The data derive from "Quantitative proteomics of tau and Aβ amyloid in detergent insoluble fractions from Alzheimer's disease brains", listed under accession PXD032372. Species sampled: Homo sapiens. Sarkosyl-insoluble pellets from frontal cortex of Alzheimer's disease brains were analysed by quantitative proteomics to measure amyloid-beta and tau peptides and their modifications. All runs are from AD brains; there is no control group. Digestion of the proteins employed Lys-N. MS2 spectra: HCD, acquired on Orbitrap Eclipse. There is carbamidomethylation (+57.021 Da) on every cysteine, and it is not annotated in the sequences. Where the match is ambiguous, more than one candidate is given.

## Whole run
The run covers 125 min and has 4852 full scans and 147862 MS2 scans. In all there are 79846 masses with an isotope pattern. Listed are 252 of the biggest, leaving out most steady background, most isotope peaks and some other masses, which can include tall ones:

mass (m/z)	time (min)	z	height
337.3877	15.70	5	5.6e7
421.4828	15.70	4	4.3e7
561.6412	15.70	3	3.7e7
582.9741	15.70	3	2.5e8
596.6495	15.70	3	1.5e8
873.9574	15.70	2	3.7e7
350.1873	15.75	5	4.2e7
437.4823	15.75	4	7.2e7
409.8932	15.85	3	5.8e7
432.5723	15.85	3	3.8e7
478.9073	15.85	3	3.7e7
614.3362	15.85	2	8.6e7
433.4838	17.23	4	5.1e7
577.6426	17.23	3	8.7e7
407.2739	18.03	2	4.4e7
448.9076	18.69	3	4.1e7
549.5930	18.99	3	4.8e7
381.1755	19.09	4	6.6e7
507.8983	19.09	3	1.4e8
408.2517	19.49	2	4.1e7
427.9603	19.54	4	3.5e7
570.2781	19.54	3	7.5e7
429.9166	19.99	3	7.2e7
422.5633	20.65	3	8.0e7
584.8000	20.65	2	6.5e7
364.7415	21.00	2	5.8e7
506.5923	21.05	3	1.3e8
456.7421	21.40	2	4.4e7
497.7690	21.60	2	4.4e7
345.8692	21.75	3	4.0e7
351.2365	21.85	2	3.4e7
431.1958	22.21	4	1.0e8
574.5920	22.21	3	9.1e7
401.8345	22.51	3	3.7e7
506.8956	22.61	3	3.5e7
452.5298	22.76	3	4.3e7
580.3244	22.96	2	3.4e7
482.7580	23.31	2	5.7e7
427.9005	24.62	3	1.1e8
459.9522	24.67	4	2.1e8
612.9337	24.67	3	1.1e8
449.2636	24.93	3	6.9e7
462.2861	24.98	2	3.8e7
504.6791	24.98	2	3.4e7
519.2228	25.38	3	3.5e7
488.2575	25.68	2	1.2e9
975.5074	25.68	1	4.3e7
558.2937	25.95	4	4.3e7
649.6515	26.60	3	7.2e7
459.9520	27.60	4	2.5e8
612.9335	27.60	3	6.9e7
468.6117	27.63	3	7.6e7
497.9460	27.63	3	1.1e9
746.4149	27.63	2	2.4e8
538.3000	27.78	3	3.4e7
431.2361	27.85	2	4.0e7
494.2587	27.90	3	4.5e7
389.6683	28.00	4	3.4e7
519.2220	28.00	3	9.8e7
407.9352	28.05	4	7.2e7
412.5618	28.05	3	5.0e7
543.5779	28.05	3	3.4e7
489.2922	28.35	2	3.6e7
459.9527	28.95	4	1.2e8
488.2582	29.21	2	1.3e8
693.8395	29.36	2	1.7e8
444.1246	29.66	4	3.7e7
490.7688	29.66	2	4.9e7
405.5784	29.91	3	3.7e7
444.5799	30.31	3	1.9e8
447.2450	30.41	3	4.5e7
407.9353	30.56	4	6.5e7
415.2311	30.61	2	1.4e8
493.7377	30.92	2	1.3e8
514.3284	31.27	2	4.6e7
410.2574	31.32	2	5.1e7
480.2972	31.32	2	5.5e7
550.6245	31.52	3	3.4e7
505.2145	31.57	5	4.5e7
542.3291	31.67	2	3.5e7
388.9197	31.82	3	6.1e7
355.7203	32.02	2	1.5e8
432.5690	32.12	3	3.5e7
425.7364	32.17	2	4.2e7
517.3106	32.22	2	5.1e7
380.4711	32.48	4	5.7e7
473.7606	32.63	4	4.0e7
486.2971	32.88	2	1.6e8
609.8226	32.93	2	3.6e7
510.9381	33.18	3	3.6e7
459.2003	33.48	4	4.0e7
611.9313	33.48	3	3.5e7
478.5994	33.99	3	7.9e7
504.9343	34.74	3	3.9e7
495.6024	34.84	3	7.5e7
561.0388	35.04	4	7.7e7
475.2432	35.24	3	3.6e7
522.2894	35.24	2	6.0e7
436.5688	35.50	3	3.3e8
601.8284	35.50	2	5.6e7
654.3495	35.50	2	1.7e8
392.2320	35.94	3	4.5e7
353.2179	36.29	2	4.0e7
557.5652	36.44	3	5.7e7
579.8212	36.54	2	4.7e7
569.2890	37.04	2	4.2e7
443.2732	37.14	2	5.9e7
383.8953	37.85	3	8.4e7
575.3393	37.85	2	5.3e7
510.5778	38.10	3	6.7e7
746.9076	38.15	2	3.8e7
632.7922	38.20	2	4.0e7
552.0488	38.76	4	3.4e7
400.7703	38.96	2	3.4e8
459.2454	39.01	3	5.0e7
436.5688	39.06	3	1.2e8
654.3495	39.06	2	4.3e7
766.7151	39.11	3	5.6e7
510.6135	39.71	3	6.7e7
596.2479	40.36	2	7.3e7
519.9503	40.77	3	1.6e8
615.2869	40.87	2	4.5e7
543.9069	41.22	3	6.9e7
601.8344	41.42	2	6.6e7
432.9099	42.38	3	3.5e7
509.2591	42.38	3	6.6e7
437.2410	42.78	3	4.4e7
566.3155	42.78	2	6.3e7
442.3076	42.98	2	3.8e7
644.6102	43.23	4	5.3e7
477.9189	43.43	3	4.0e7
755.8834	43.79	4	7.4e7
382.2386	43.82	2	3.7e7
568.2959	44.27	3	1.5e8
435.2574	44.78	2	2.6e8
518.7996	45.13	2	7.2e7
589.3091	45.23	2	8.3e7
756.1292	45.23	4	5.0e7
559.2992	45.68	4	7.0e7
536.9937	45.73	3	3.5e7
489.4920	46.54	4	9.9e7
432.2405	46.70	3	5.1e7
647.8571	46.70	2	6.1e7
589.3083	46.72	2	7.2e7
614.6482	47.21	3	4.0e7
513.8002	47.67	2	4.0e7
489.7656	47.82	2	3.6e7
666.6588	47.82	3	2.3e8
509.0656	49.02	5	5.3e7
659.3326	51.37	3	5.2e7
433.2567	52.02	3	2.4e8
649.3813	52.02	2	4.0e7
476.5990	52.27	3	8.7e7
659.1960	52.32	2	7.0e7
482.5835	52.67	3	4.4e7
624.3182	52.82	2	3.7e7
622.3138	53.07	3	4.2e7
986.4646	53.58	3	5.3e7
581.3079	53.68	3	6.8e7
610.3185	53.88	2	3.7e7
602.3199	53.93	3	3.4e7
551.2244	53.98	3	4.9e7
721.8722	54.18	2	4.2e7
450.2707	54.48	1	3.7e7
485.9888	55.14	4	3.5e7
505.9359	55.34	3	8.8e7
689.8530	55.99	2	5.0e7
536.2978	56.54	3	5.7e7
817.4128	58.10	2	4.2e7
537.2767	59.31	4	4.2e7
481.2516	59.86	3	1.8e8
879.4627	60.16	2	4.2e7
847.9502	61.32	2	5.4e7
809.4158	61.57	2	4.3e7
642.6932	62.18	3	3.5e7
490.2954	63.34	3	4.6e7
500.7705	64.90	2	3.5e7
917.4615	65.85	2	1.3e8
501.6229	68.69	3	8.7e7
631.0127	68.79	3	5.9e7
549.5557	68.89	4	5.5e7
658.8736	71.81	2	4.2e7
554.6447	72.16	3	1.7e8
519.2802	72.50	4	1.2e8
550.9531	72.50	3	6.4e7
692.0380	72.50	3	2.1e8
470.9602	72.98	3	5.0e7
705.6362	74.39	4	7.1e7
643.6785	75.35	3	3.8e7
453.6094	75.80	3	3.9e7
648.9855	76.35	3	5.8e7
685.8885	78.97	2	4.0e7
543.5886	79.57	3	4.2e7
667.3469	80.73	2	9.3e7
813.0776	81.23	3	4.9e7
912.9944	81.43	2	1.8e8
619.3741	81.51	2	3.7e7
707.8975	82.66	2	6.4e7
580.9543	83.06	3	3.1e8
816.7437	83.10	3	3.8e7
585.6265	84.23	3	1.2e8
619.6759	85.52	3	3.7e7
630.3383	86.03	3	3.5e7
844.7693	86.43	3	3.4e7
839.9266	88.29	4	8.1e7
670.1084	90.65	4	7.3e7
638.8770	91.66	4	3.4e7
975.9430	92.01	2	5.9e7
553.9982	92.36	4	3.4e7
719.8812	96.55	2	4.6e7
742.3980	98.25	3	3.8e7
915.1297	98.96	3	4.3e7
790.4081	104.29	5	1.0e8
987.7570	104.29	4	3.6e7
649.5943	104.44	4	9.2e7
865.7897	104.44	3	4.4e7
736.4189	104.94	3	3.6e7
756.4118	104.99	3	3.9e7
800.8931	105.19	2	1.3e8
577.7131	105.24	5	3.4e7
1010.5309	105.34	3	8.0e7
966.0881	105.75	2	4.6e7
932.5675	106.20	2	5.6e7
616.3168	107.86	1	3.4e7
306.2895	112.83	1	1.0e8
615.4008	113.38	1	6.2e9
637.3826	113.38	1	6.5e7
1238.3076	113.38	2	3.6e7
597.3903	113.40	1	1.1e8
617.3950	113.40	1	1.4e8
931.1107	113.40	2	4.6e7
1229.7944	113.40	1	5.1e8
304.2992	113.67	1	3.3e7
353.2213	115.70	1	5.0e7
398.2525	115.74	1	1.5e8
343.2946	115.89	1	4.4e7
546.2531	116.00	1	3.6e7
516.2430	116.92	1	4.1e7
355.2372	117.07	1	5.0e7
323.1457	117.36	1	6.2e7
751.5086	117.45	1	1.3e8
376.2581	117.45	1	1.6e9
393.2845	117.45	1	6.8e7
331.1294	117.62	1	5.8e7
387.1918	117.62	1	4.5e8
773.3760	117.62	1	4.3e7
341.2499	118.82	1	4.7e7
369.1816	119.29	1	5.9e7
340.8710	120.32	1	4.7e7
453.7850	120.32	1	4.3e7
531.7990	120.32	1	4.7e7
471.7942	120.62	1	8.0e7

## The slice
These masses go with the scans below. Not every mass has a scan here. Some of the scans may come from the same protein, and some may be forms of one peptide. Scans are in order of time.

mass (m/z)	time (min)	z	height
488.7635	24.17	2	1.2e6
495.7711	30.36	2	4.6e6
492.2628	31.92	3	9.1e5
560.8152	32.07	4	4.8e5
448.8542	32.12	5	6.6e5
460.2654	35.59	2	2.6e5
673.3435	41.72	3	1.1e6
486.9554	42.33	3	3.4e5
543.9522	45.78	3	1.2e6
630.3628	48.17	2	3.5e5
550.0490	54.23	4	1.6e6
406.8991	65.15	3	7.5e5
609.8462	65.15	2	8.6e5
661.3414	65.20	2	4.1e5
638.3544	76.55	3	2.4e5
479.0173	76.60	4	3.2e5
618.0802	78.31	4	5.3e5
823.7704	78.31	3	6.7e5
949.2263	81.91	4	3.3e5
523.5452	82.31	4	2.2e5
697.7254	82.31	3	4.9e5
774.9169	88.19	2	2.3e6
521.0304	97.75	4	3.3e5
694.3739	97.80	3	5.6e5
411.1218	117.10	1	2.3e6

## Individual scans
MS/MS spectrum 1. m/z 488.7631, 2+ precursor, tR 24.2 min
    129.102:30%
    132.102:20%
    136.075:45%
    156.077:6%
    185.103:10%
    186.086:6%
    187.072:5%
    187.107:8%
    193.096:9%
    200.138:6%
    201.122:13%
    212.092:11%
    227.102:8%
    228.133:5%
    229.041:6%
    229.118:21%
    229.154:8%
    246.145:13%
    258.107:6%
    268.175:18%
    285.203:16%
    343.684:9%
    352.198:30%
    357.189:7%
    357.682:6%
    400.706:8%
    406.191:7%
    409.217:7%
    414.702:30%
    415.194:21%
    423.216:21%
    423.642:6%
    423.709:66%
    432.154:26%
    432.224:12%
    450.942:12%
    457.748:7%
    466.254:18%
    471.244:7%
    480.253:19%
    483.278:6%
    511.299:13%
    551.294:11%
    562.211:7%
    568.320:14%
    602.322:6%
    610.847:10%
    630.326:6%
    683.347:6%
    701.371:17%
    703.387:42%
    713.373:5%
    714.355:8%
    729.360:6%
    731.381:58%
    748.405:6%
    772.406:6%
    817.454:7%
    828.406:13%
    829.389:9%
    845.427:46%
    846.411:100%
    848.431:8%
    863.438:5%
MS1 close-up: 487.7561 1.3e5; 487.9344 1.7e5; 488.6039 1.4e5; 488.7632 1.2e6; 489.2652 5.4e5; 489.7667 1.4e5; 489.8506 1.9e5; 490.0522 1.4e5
Assignments: {"y1 +L": 132.102, "y2 +N": 246.145, "y7": 848.431, "b2 +KR": 285.203, "b4 +PE": 511.299, "b5 +G": 568.320, "b6 +Y": 731.381, "b7 +N": 845.427, "b7(2+)": 423.216, "y2-H2O": 228.133, "y2-NH3": 229.118, "b2-NH3": 268.175, "b5-NH3": 551.294, "b6-H2O": 713.373, "b6-NH3": 714.355, "b6-H2O(2+)": 357.189, "b6-NH3(2+)": 357.682, "b7-NH3": 828.406, "b7-NH3(2+)": 414.702, "a6": 703.387, "precursor-NH3(2+)": 480.253, "Y immonium": 136.075}
Peptide matches: {"KRPEGYNL": "95%"}

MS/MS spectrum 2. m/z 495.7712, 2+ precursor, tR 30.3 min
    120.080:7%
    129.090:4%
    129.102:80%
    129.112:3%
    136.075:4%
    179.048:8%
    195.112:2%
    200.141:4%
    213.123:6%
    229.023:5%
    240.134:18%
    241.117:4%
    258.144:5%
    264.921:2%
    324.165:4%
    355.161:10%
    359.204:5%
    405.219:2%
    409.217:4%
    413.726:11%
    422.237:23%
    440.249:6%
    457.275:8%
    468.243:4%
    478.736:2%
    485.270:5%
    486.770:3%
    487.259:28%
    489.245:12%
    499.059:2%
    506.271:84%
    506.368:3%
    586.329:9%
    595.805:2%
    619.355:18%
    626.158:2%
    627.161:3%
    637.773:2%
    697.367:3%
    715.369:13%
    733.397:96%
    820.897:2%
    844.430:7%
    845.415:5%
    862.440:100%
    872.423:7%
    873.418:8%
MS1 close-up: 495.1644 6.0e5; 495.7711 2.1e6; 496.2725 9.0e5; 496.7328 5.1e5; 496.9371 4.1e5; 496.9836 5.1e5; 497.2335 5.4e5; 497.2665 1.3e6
Assignments: {"y3 +SRF": 409.217, "y4 +P": 506.271, "y5 +L": 619.355, "y6 +N": 733.397, "y7 +E": 862.440, "b2 +KE": 258.144, "b4 +NL": 485.270, "y4-NH3": 489.245, "y7-H2O": 844.430, "y7-NH3": 845.415, "b2-H2O": 240.134, "b2-NH3": 241.117, "b3-NH3": 355.161, "b4-NH3": 468.243, "a4": 457.275, "precursor-H2O(2+)": 486.770, "precursor-NH3(2+)": 487.259, "F immonium": 120.080, "R immonium": 129.112}
Peptide matches: {"KENLPSRF": "99%"}

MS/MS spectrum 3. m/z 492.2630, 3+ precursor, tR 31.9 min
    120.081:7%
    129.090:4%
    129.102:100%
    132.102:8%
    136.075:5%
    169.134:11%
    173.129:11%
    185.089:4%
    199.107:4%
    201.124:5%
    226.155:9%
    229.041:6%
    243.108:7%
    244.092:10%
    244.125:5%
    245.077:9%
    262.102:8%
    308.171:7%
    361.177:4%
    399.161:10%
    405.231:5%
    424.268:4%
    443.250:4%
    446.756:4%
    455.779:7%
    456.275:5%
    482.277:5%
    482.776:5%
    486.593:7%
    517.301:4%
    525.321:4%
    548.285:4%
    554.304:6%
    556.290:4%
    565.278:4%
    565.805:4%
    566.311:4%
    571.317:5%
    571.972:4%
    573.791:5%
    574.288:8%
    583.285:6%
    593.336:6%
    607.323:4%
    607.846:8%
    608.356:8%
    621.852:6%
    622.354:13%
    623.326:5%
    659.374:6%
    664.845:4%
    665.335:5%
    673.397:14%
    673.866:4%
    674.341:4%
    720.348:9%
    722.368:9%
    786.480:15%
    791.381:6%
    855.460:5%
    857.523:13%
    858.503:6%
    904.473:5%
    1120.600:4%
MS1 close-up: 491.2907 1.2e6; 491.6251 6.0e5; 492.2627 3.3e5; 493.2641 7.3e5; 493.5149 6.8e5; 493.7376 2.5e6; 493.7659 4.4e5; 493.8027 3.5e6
Assignments: {"y2 +QD": 262.102, "y3 +H": 399.161, "y5 +AL": 583.285, "y6 +H": 720.348, "y7 +A": 791.381, "y8 +L": 904.473, "y10(2+) +NQ": 573.791, "y11(2+) +V": 623.326, "b5": 571.317, "b8(2+) +LAH": 446.756, "b9(2+) +A": 482.277, "y2-H2O": 244.092, "y2-NH3": 245.077, "y5-H2O": 565.278, "y12-H2O(2+)": 664.845, "y12-NH3(2+)": 665.335, "b5-NH3": 554.304, "precursor-NH3(3+)": 486.593, "b9(2+) 13C": 482.776}
Peptide matches: {"KTVNQLAHALHQD": "99%"}

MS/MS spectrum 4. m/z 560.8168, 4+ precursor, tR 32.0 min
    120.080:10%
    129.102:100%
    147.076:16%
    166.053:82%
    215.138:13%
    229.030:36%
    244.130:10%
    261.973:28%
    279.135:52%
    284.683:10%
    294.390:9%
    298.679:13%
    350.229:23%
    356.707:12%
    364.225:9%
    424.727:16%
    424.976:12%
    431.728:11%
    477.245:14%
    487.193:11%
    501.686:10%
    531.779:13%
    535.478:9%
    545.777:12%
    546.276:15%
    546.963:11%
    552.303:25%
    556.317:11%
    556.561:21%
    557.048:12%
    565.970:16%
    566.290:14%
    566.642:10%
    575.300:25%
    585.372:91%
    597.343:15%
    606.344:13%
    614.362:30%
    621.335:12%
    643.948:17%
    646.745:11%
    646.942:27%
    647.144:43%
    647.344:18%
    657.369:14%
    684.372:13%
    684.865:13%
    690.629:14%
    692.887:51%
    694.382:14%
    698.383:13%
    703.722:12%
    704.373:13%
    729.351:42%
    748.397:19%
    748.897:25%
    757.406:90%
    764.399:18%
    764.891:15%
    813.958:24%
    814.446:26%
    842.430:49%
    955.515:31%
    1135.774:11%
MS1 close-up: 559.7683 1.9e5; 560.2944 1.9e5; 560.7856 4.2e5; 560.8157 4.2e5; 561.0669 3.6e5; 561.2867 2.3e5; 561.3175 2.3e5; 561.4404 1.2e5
Assignments: {"y5": 585.372, "y11(2+)": 657.369, "y12(2+) +A": 692.887, "y13(2+) +E": 757.406, "y14(2+) +L": 813.958, "b5": 614.362, "b6(2+) +L": 364.225, "b13(2+)": 764.399, "b18(3+)": 703.722, "y12-NH3(2+)": 684.372, "y13-H2O(2+)": 748.397, "y13-NH3(2+)": 748.897, "b5-H2O(2+)": 298.679, "precursor-H2O(4+)": 556.317, "precursor-NH3(4+)": 556.561}
Peptide matches: {"KRDITLEASRENNKPRTVL": "90%"}

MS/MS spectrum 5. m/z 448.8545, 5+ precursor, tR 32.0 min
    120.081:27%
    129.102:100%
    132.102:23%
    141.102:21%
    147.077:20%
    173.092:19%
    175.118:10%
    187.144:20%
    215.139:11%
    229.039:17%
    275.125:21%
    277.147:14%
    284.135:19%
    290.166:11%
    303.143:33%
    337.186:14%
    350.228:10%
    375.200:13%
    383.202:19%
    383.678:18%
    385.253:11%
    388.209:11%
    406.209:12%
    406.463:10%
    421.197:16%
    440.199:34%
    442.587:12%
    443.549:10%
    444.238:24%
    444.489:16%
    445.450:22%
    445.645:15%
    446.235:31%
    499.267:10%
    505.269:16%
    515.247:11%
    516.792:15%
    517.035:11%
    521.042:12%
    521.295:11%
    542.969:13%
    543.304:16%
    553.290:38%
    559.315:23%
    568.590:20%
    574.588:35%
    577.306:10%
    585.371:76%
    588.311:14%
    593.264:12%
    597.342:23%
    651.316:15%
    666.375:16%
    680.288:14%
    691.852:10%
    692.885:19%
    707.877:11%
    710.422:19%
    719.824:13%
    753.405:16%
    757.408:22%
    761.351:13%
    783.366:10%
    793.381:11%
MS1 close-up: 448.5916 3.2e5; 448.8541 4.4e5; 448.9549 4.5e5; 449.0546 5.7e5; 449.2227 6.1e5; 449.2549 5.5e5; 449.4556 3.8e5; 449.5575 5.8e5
Same neutral mass as scan 4, in a different charge state and at about the same time. The peaks in common include that scan's y5, y12(2+) and y13(2+).
Assignments: {"y1 +L": 132.102, "y5": 585.371, "y12(2+)": 692.885, "y13(2+) +E": 757.408, "y13(3+)": 505.269, "y14(3+) +L": 542.969, "b3-NH3": 383.202, "b6-NH3": 710.422, "b9-NH3(2+)": 499.267, "precursor-NH3(5+)": 445.450, "y14(3+) 13C": 543.304}
Peptide matches: {"KRDITLEASRENNKPRTVL": "90%"}
Likely co-fragmented peptide: KTSM[Oxidation]ESLIHHF (3+), giving y2 303.143, y4 553.290, y5 666.375, b6 680.288, y6 753.405, b7 793.381

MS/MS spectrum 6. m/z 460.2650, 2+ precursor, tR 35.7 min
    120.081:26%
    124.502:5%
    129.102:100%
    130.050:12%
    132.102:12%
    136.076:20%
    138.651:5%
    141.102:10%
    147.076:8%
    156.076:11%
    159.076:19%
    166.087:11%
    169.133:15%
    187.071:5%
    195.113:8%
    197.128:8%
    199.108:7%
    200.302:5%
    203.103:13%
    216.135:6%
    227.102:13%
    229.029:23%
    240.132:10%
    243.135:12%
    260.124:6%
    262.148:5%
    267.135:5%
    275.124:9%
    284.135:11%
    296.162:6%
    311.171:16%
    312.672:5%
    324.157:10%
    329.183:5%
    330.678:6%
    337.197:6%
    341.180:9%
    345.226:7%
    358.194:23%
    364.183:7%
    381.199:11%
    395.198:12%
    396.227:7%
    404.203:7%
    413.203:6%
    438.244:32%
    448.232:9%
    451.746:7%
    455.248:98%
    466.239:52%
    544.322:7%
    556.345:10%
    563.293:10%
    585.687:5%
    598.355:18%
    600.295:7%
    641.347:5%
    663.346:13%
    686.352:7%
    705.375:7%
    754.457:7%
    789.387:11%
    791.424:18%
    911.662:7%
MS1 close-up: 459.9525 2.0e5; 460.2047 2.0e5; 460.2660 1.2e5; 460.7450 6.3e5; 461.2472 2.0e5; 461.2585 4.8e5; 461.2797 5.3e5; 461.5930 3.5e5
Assignments: {"y1 +F": 166.087, "y2 +T": 267.135, "y3 +P": 364.183, "y7": 791.424, "b5": 556.345, "b7 +PT": 754.457, "precursor-NH3(2+)": 451.746, "F immonium": 120.081}
Peptide matches: {"KAKDLPTF": "65%"}

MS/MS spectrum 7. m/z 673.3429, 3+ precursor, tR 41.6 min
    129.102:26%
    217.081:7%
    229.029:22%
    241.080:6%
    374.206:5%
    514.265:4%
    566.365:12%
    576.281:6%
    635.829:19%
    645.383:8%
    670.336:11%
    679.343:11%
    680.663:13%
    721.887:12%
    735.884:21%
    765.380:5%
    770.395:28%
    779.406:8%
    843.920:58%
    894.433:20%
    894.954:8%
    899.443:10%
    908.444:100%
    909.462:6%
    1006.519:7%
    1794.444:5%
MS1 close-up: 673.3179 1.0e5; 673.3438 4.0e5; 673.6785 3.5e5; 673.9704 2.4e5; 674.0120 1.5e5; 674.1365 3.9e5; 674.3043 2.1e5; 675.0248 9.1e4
Assignments: {"b10(2+)": 635.829, "b11(2+) +S": 679.343, "b12(2+) +L": 735.884, "b13(2+) +S": 779.406, "b14(2+) +E": 843.920, "b15(2+) +E": 908.444, "b11-H2O(2+)": 670.336, "b13-H2O(2+)": 770.395, "b15-H2O(2+)": 899.443, "internal ES": 217.081}
Peptide matches: {"KRRQLEESQDSLSEELA": "90%"}

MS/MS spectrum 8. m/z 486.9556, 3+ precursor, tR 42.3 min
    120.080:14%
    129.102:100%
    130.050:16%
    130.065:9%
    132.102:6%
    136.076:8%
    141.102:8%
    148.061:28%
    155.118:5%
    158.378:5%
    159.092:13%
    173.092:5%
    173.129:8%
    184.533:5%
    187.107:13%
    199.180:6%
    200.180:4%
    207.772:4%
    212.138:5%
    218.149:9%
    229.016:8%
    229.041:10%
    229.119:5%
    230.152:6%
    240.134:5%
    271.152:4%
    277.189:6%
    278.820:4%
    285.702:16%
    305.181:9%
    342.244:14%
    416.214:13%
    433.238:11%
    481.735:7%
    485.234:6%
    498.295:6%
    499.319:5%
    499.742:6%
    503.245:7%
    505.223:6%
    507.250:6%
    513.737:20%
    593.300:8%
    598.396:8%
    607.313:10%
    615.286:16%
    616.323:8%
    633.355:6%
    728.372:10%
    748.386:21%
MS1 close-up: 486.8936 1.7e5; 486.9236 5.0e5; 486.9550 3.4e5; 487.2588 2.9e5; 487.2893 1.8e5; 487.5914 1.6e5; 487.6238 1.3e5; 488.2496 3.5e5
Assignments: {"y2 +KA": 218.149, "y3 +S": 305.181, "y4 +Q": 433.238, "y6 +SL": 633.355, "y7 +D": 748.386, "b2(2+) +KK": 129.102, "b4 +IE": 499.319, "b5 +V": 598.396, "y4-NH3": 416.214, "y6-NH3": 616.323}
Peptide matches: {"KKIEVLDSLQSKA": "99%"}

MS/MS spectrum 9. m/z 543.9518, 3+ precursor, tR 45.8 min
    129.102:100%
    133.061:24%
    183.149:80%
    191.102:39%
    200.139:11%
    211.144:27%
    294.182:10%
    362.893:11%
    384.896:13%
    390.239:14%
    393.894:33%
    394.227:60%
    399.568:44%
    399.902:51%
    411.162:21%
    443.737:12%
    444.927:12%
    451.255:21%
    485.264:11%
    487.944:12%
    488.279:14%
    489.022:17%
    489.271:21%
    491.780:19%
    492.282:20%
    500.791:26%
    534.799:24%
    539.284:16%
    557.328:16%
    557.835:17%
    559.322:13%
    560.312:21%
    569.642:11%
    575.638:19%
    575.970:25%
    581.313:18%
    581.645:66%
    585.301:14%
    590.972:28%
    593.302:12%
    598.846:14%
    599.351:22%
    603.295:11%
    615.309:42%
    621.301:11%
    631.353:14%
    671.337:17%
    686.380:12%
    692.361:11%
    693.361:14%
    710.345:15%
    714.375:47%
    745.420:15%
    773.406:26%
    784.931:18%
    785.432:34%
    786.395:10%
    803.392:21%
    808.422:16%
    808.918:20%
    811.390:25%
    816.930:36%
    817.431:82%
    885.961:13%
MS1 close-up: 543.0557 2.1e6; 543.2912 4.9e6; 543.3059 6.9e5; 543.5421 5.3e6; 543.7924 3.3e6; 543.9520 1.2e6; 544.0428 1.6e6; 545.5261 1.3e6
Assignments: {"y1 +N": 133.061, "y4 +KNI": 488.279, "y5 +A": 559.322, "y7 +DE": 803.392, "b7": 615.309, "b8 +V": 714.375, "y6-NH3": 671.337, "a8": 686.380}
Peptide matches: {"KTGAEGAVLDEAKNIN": "90%"}

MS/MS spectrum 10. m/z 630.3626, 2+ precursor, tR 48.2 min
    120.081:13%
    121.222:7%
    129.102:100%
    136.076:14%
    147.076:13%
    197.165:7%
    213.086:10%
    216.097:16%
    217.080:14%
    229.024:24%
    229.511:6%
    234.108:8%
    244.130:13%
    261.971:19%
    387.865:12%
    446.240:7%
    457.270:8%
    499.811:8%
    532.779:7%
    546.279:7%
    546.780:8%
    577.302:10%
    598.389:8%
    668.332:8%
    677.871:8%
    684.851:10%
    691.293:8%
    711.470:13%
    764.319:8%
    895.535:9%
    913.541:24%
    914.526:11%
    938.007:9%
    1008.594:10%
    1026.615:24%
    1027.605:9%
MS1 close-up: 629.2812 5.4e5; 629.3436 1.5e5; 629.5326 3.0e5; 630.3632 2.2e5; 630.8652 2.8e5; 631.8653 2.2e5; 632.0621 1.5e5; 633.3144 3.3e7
Assignments: {"y2 +QS": 234.108, "b5": 598.389, "b6 +L": 711.470, "b8 +DS": 913.541, "b8(2+)": 457.270, "b9 +L": 1026.615, "y2-H2O": 216.097, "y2-NH3": 217.080, "b9-H2O": 1008.594}
Peptide matches: {"KKIEVLDSLQS": "90%"}

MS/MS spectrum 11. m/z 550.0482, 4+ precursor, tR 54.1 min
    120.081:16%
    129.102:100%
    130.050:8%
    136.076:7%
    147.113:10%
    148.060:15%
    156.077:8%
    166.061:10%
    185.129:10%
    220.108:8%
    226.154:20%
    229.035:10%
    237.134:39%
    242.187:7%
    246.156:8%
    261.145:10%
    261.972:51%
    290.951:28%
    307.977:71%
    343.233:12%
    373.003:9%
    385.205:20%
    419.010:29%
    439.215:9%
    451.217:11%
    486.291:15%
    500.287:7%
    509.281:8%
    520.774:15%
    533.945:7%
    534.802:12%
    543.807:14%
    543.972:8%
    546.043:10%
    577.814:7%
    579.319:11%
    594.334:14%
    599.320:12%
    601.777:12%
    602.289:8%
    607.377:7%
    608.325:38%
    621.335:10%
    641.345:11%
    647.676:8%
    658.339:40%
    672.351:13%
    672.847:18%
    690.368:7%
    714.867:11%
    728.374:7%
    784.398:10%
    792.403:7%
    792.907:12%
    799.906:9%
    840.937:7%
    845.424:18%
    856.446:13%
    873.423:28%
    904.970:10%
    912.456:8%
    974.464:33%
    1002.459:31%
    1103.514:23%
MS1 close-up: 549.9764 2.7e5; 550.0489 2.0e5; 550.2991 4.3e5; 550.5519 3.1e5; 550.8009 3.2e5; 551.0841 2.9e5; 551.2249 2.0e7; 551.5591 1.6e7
Assignments: {"y1 +E": 148.060, "y2 +L": 261.145, "y4 +PK": 486.291, "y9(2+)": 579.319, "y11(2+) +AD": 672.351, "y16(3+)": 647.676, "y17(3+) +Q": 690.368, "b9(2+)": 520.774, "b13(2+)": 799.906, "b14(2+) +L": 856.446, "b15(2+) +P": 904.970, "y1-H2O": 130.050, "b2-H2O(2+)": 120.081, "b4-H2O(2+)": 226.154, "y11(2+) 13C": 672.847}
Peptide matches: {"KQLVRDNADLRCELPKLE": "99%"}

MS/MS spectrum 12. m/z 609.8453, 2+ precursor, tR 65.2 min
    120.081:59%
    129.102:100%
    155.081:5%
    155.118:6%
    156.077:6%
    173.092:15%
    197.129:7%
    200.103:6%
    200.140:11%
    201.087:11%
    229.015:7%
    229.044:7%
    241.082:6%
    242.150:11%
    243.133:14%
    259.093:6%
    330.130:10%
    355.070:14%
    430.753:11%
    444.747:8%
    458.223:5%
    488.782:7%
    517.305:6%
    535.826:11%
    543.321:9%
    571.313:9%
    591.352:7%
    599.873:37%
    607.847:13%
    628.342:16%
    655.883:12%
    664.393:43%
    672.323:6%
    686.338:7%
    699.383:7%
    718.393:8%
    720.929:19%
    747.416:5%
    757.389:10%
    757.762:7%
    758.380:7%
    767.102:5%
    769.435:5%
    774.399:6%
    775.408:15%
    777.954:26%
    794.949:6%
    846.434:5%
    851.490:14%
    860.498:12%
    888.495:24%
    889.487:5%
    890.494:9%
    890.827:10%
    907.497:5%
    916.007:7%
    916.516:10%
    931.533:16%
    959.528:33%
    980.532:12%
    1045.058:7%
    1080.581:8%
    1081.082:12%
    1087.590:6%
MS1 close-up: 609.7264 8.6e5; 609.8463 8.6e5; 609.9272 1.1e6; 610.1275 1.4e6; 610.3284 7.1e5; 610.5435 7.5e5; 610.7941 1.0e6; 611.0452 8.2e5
Assignments: {"y5": 591.352, "b5": 628.342, "b6 +F": 775.408, "b7 +L": 888.495, "b7(2+)": 444.747, "b8 +A": 959.528, "b9 +Q": 1087.590, "y2-H2O": 242.150, "y2-NH3": 243.133, "b6-H2O": 757.389, "b6-NH3": 758.380, "a6": 747.416, "a7": 860.498, "a8": 931.533, "F immonium": 120.081}
Peptide matches: {"KRDVEFLAQL": "99%"}

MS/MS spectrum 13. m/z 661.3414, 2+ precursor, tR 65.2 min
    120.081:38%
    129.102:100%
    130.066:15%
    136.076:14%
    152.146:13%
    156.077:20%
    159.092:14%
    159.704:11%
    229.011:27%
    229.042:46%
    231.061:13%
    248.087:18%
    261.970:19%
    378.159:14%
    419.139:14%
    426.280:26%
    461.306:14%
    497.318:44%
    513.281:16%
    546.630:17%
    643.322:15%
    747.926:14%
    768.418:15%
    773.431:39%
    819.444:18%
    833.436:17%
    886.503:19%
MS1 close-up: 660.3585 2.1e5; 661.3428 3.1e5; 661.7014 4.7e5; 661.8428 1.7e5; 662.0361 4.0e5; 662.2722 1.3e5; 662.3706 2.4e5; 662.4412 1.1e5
Assignments: {"y2 +ND": 248.087, "b5": 513.281, "b7 +FL": 773.431, "b8 +L": 886.503, "y2-NH3": 231.061, "y4-NH3": 419.139, "b6-NH3": 643.322, "F immonium": 120.081}
Peptide matches: {"KNAAQFLLSTND": "90%"}

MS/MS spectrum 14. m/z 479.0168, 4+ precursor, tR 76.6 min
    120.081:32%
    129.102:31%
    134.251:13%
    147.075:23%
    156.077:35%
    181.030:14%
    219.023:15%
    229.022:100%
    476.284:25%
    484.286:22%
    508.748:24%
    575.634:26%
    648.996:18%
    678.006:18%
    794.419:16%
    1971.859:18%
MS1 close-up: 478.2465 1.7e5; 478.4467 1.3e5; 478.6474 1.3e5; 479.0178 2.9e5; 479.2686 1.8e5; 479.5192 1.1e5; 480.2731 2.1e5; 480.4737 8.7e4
Assignments: {"y1 +H": 156.077, "y4 +TKV": 484.286, "b4": 476.284, "F immonium": 120.081}
Peptide matches: {"KISFLENNLEQLTKVH": "60%"}

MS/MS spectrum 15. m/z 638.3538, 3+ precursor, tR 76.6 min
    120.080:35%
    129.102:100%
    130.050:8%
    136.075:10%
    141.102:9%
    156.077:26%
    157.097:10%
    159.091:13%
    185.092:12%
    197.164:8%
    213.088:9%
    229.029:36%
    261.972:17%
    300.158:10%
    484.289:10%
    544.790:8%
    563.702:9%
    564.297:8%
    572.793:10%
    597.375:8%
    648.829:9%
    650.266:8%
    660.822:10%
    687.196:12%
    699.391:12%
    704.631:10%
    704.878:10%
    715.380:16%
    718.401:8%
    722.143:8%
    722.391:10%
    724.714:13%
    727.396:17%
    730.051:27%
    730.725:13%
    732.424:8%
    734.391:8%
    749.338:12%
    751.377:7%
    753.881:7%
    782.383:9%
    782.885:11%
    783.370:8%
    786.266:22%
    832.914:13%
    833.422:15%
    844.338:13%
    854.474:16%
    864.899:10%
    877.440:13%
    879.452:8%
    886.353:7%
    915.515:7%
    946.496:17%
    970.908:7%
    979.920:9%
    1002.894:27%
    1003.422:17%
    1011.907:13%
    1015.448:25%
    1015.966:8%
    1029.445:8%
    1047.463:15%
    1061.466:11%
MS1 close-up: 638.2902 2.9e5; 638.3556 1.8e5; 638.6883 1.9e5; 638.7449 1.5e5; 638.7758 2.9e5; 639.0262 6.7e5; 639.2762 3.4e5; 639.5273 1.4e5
Assignments: {"y1 +H": 156.077, "y4 +TKV": 484.289, "y5 +L": 597.375, "y7 +EQ": 854.474, "b6": 718.401, "b8 +NN": 946.496, "b12(2+)": 715.380, "F immonium": 120.080}
Peptide matches: {"KISFLENNLEQLTKVH": "90%"}

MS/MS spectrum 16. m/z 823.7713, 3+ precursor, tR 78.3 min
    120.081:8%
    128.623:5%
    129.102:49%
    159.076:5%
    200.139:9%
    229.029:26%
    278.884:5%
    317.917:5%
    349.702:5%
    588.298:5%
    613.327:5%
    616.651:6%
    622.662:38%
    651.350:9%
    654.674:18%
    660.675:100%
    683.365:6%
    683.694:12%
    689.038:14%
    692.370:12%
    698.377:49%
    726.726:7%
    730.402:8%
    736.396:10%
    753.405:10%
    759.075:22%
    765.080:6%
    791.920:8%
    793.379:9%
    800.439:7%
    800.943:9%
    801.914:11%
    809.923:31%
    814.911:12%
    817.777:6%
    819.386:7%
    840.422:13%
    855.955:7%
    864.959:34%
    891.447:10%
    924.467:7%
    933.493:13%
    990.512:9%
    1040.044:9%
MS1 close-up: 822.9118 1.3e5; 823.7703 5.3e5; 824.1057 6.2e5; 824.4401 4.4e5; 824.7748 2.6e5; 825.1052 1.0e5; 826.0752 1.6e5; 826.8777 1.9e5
Assignments: {"b2 +KA": 200.139, "b6": 588.298, "b9 +GSS": 819.386, "b16(2+)": 800.439, "b17(2+) +E": 864.959, "b18(2+) +H": 933.493, "b19(2+) +N": 990.512, "y2-H2O": 159.076, "b16-NH3(2+)": 791.920, "b17-H2O(2+)": 855.955, "b16(2+) 13C": 800.943}
Peptide matches: {"KATTADGSSILDRAVIEHNLLSAS": "90%"}

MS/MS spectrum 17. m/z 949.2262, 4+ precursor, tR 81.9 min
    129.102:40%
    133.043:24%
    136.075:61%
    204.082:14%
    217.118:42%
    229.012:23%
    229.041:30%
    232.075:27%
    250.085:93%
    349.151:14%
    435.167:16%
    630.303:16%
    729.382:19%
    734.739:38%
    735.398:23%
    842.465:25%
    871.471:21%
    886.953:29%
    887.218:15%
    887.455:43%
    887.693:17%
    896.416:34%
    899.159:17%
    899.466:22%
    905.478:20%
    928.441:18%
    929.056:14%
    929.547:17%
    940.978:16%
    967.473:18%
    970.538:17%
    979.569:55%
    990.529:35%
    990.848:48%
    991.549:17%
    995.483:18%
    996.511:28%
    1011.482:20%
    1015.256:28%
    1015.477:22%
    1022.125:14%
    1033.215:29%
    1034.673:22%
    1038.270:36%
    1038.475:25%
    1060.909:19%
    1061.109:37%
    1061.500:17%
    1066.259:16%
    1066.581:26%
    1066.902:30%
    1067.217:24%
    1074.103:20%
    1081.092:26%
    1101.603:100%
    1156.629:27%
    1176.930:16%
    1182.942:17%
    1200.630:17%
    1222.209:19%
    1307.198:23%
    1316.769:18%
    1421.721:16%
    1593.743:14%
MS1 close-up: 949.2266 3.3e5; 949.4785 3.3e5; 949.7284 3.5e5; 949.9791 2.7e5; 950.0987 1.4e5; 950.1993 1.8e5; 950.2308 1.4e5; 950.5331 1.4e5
Assignments: {"y2 +CA": 250.085, "y4 +NA": 435.167, "y18(2+)": 1038.475, "b6": 630.303, "b7 +V": 729.382, "b8 +I": 842.465, "b9 +G": 899.466, "b20(2+)": 1101.603, "b20(3+)": 734.739, "b27(3+)": 990.529, "b28(3+) +Q": 1033.215, "y2-H2O": 232.075, "internal YNA": 349.151, "C(cam) immonium": 133.043, "Y immonium": 136.075}
Peptide matches: {"KGDETVVIGQGKPYVFDRVLPPNTTQEQVYNACA": "90%"}

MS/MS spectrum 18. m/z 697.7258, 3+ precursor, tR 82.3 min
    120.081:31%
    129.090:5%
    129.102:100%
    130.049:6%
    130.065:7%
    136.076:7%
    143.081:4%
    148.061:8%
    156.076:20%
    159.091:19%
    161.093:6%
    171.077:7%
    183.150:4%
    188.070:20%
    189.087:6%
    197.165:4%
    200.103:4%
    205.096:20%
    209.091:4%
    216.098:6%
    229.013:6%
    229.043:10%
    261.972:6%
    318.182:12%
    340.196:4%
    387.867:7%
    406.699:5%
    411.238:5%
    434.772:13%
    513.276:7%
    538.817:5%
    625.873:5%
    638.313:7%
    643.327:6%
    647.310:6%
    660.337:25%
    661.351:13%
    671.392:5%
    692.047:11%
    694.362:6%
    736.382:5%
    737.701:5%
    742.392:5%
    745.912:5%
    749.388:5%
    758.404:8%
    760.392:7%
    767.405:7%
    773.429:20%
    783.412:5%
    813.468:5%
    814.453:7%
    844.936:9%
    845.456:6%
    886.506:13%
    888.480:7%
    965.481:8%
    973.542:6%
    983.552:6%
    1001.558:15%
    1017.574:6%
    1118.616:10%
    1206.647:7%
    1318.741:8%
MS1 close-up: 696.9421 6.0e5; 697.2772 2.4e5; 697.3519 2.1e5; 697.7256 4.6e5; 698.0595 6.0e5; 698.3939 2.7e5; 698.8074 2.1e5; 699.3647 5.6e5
Relative to scan 13, the neutral mass is about 769.49 Da heavier. The peaks in common include scan 13's b5, b7 and b8. Moved by the same mass: that scan's y2 to 1017.574 (y8 here).
Assignments: {"y1 +W": 205.096, "y2 +L": 318.182, "y8": 1017.574, "y9 +T": 1118.616, "y11 +LS": 1318.741, "b5": 513.276, "b6 +F": 660.337, "b7 +L": 773.429, "b8 +L": 886.506, "b9 +S": 973.542, "y14-NH3(2+)": 845.456, "b6-NH3": 643.327, "b14-NH3(2+)": 758.404, "b15-H2O(2+)": 814.453, "precursor-NH3(3+)": 692.047, "F immonium": 120.081, "W immonium": 159.091}
Peptide matches: {"KNAAQFLLSTNDKTIKLW": "90%"}

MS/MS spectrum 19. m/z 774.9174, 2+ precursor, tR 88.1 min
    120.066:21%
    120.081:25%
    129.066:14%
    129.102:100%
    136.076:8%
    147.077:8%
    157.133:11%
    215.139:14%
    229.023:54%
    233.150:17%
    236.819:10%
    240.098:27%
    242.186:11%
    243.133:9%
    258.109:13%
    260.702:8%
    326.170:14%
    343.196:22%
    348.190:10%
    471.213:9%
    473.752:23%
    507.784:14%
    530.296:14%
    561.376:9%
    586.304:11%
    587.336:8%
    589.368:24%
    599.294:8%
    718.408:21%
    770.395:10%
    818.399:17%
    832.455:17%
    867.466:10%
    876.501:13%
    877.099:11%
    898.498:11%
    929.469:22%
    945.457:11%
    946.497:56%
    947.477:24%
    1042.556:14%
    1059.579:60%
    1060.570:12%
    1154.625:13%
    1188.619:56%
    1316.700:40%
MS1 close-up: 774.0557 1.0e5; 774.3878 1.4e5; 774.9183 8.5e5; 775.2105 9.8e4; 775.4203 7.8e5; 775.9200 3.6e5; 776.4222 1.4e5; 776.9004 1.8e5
Relative to scan 15, the neutral mass is about 364.22 Da lighter. Recurring here: that scan's b6 and b8. Shifted by that mass: that scan's y4 to 120.066 (y1 here), y5 to 233.150 (y2 here).
Assignments: {"y1 +T": 120.066, "y2 +L": 233.150, "b2 +KI": 242.186, "b5 +SFL": 589.368, "b6 +E": 718.408, "b7 +N": 832.455, "b8 +N": 946.497, "b8(2+)": 473.752, "b9 +L": 1059.579, "b9(2+)": 530.296, "b10 +E": 1188.619, "b11 +Q": 1316.700, "y2-H2O": 215.139, "y3-H2O": 343.196, "y5-NH3": 586.304, "b8-NH3": 929.469, "b9-NH3": 1042.556, "a5": 561.376, "internal EQ-H2O": 240.098, "internal LE": 243.133, "internal EQ": 258.109, "internal ISF": 348.190, "F immonium": 120.081}
Peptide matches: {"KISFLENNLEQLT": "99%"}

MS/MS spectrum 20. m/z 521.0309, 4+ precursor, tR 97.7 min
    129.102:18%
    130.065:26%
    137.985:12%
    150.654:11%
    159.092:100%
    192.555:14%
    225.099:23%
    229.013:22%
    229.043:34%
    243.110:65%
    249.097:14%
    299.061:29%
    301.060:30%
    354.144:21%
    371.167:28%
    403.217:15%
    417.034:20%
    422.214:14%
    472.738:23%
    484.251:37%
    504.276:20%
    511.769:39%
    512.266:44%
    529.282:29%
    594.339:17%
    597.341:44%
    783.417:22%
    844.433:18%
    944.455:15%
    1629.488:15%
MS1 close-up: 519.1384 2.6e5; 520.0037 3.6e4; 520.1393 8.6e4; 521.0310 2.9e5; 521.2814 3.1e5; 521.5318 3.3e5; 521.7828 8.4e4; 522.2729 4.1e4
Assignments: {"y2 +HS": 243.110, "y3 +Q": 371.167, "y4 +I": 484.251, "y5 +L": 597.341, "y6 +W": 783.417, "b7(2+)": 422.214, "b9(2+) +IT": 529.282, "y2-H2O": 225.099, "y3-NH3": 354.144, "y8-NH3(2+)": 504.276, "W immonium": 159.092}
Peptide matches: {"KEKDNIDITLQWLIQHS": "90%"}

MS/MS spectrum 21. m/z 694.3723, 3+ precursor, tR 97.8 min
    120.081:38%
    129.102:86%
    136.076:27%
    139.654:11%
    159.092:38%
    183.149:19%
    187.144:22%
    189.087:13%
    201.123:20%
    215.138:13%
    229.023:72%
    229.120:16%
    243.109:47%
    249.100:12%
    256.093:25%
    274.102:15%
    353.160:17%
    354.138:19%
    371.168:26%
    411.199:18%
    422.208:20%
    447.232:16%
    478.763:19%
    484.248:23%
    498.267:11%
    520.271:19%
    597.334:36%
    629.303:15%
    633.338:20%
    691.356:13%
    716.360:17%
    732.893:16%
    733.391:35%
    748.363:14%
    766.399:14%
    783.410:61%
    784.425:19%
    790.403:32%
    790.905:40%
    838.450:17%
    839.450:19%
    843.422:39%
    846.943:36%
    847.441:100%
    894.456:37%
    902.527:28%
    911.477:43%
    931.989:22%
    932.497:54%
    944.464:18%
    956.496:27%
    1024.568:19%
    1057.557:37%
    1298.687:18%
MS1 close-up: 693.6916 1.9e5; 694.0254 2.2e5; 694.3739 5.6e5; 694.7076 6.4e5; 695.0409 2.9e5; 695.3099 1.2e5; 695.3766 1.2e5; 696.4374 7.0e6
Same neutral mass as scan 20, at another charge and at about the same time. Recurring here: scan 20's b7(2+), y2, y3, y4, y5 and y6.
Assignments: {"y2 +HS": 243.109, "y3 +Q": 371.168, "y4 +I": 484.248, "y5 +L": 597.334, "y6 +W": 783.410, "y7 +Q": 911.477, "y8 +L": 1024.568, "b7": 843.422, "b7(2+)": 422.208, "b8 +I": 956.496, "b8(2+)": 478.763, "b9 +T": 1057.557, "b11 +LQ": 1298.687, "y3-H2O": 353.160, "y3-NH3": 354.138, "y6-NH3": 766.399, "y7-NH3": 894.456, "y7-H2O(2+)": 447.232, "y14-H2O(2+)": 839.450, "b9-H2O(2+)": 520.271, "b13-NH3(2+)": 790.905, "internal IT-CO": 187.144, "internal ID-CO": 201.123, "internal IT": 215.138, "internal ID": 229.120, "W immonium": 159.092}
Peptide matches: {"KEKDNIDITLQWLIQHS": "99%"}

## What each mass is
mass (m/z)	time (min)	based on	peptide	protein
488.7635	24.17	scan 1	KRPEGYNL	PPP2R2A (or a close relative)
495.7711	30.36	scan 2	KENLPSRF	PIP4K2B
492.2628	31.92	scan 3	KTVNQLAHALHQD	MFN2
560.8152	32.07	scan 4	KRDITLEASRENNKPRTVL	PPP2R2A
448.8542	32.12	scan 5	KRDITLEASRENNKPRTVL	PPP2R2A
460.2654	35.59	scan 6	KAKDLPTF (uncertain)	PIP4K2B, if the peptide is right
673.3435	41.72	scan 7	KRRQLEESQDSLSEELA	KIF5C
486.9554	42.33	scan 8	KKIEVLDSLQSKA	MFN2
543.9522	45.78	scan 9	KTGAEGAVLDEAKNIN	KIF5C (or a close relative)
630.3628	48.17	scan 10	KKIEVLDSLQS	MFN2
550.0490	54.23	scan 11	KQLVRDNADLRCELPKLE	KIF5C (or a close relative)
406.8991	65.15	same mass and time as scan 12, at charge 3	KRDVEFLAQL	PIP4K2B
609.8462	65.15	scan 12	KRDVEFLAQL	PIP4K2B
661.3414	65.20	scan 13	KNAAQFLLSTND	PPP2R2A
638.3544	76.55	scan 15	KISFLENNLEQLTKVH	KIF5C (or a close relative)
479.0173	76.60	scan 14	KISFLENNLEQLTKVH (uncertain)	KIF5C (or a close relative), if the peptide is right
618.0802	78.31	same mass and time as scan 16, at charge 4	KATTADGSSILDRAVIEHNLLSAS	COPS4
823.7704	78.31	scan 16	KATTADGSSILDRAVIEHNLLSAS	COPS4
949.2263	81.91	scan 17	KGDETVVIGQGKPYVFDRVLPPNTTQEQVYNACA	KIF5C
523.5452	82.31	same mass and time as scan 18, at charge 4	KNAAQFLLSTNDKTIKLW	PPP2R2A
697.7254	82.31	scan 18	KNAAQFLLSTNDKTIKLW	PPP2R2A
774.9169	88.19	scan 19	KISFLENNLEQLT	KIF5C (or a close relative)
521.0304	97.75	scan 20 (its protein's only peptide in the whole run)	KEKDNIDITLQWLIQHS	ARL8A (or a close relative) (rests on one peptide)
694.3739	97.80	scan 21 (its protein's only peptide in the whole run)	KEKDNIDITLQWLIQHS	ARL8A (or a close relative) (rests on one peptide)
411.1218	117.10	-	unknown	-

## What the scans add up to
- Scans 1, 4, 5, 13 and 18: 4 peptides of Serine/threonine-protein phosphatase 2A 55 kDa regulatory subunit B alpha isoform (PPP2R2A, P63151). These scans cover residues 105-122, 129-136 and 374-392 of its 447 residues. 1 of the peptides could also come from a close relative.
- Scans 2 and 12: 2 peptides of Phosphatidylinositol 5-phosphate 4-kinase type-2 beta (PIP4K2B, P78356). These scans cover residues 86-93 and 265-274 of its 416 residues. Scan 6 may belong here too.
- Scans 3, 8 and 10: 3 peptides of Mitofusin-2 (MFN2, O95140). These scans cover residues 158-170 and 719-731 of its 757 residues.
- Scans 7, 9, 11, 15, 17 and 19: 6 peptides of Kinesin heavy chain isoform 5C (KIF5C, O60282). These scans cover residues 34-67, 241-256, 653-669 and 833-866 of its 957 residues. 4 of the peptides could also come from a close relative. Scan 14 may belong here too.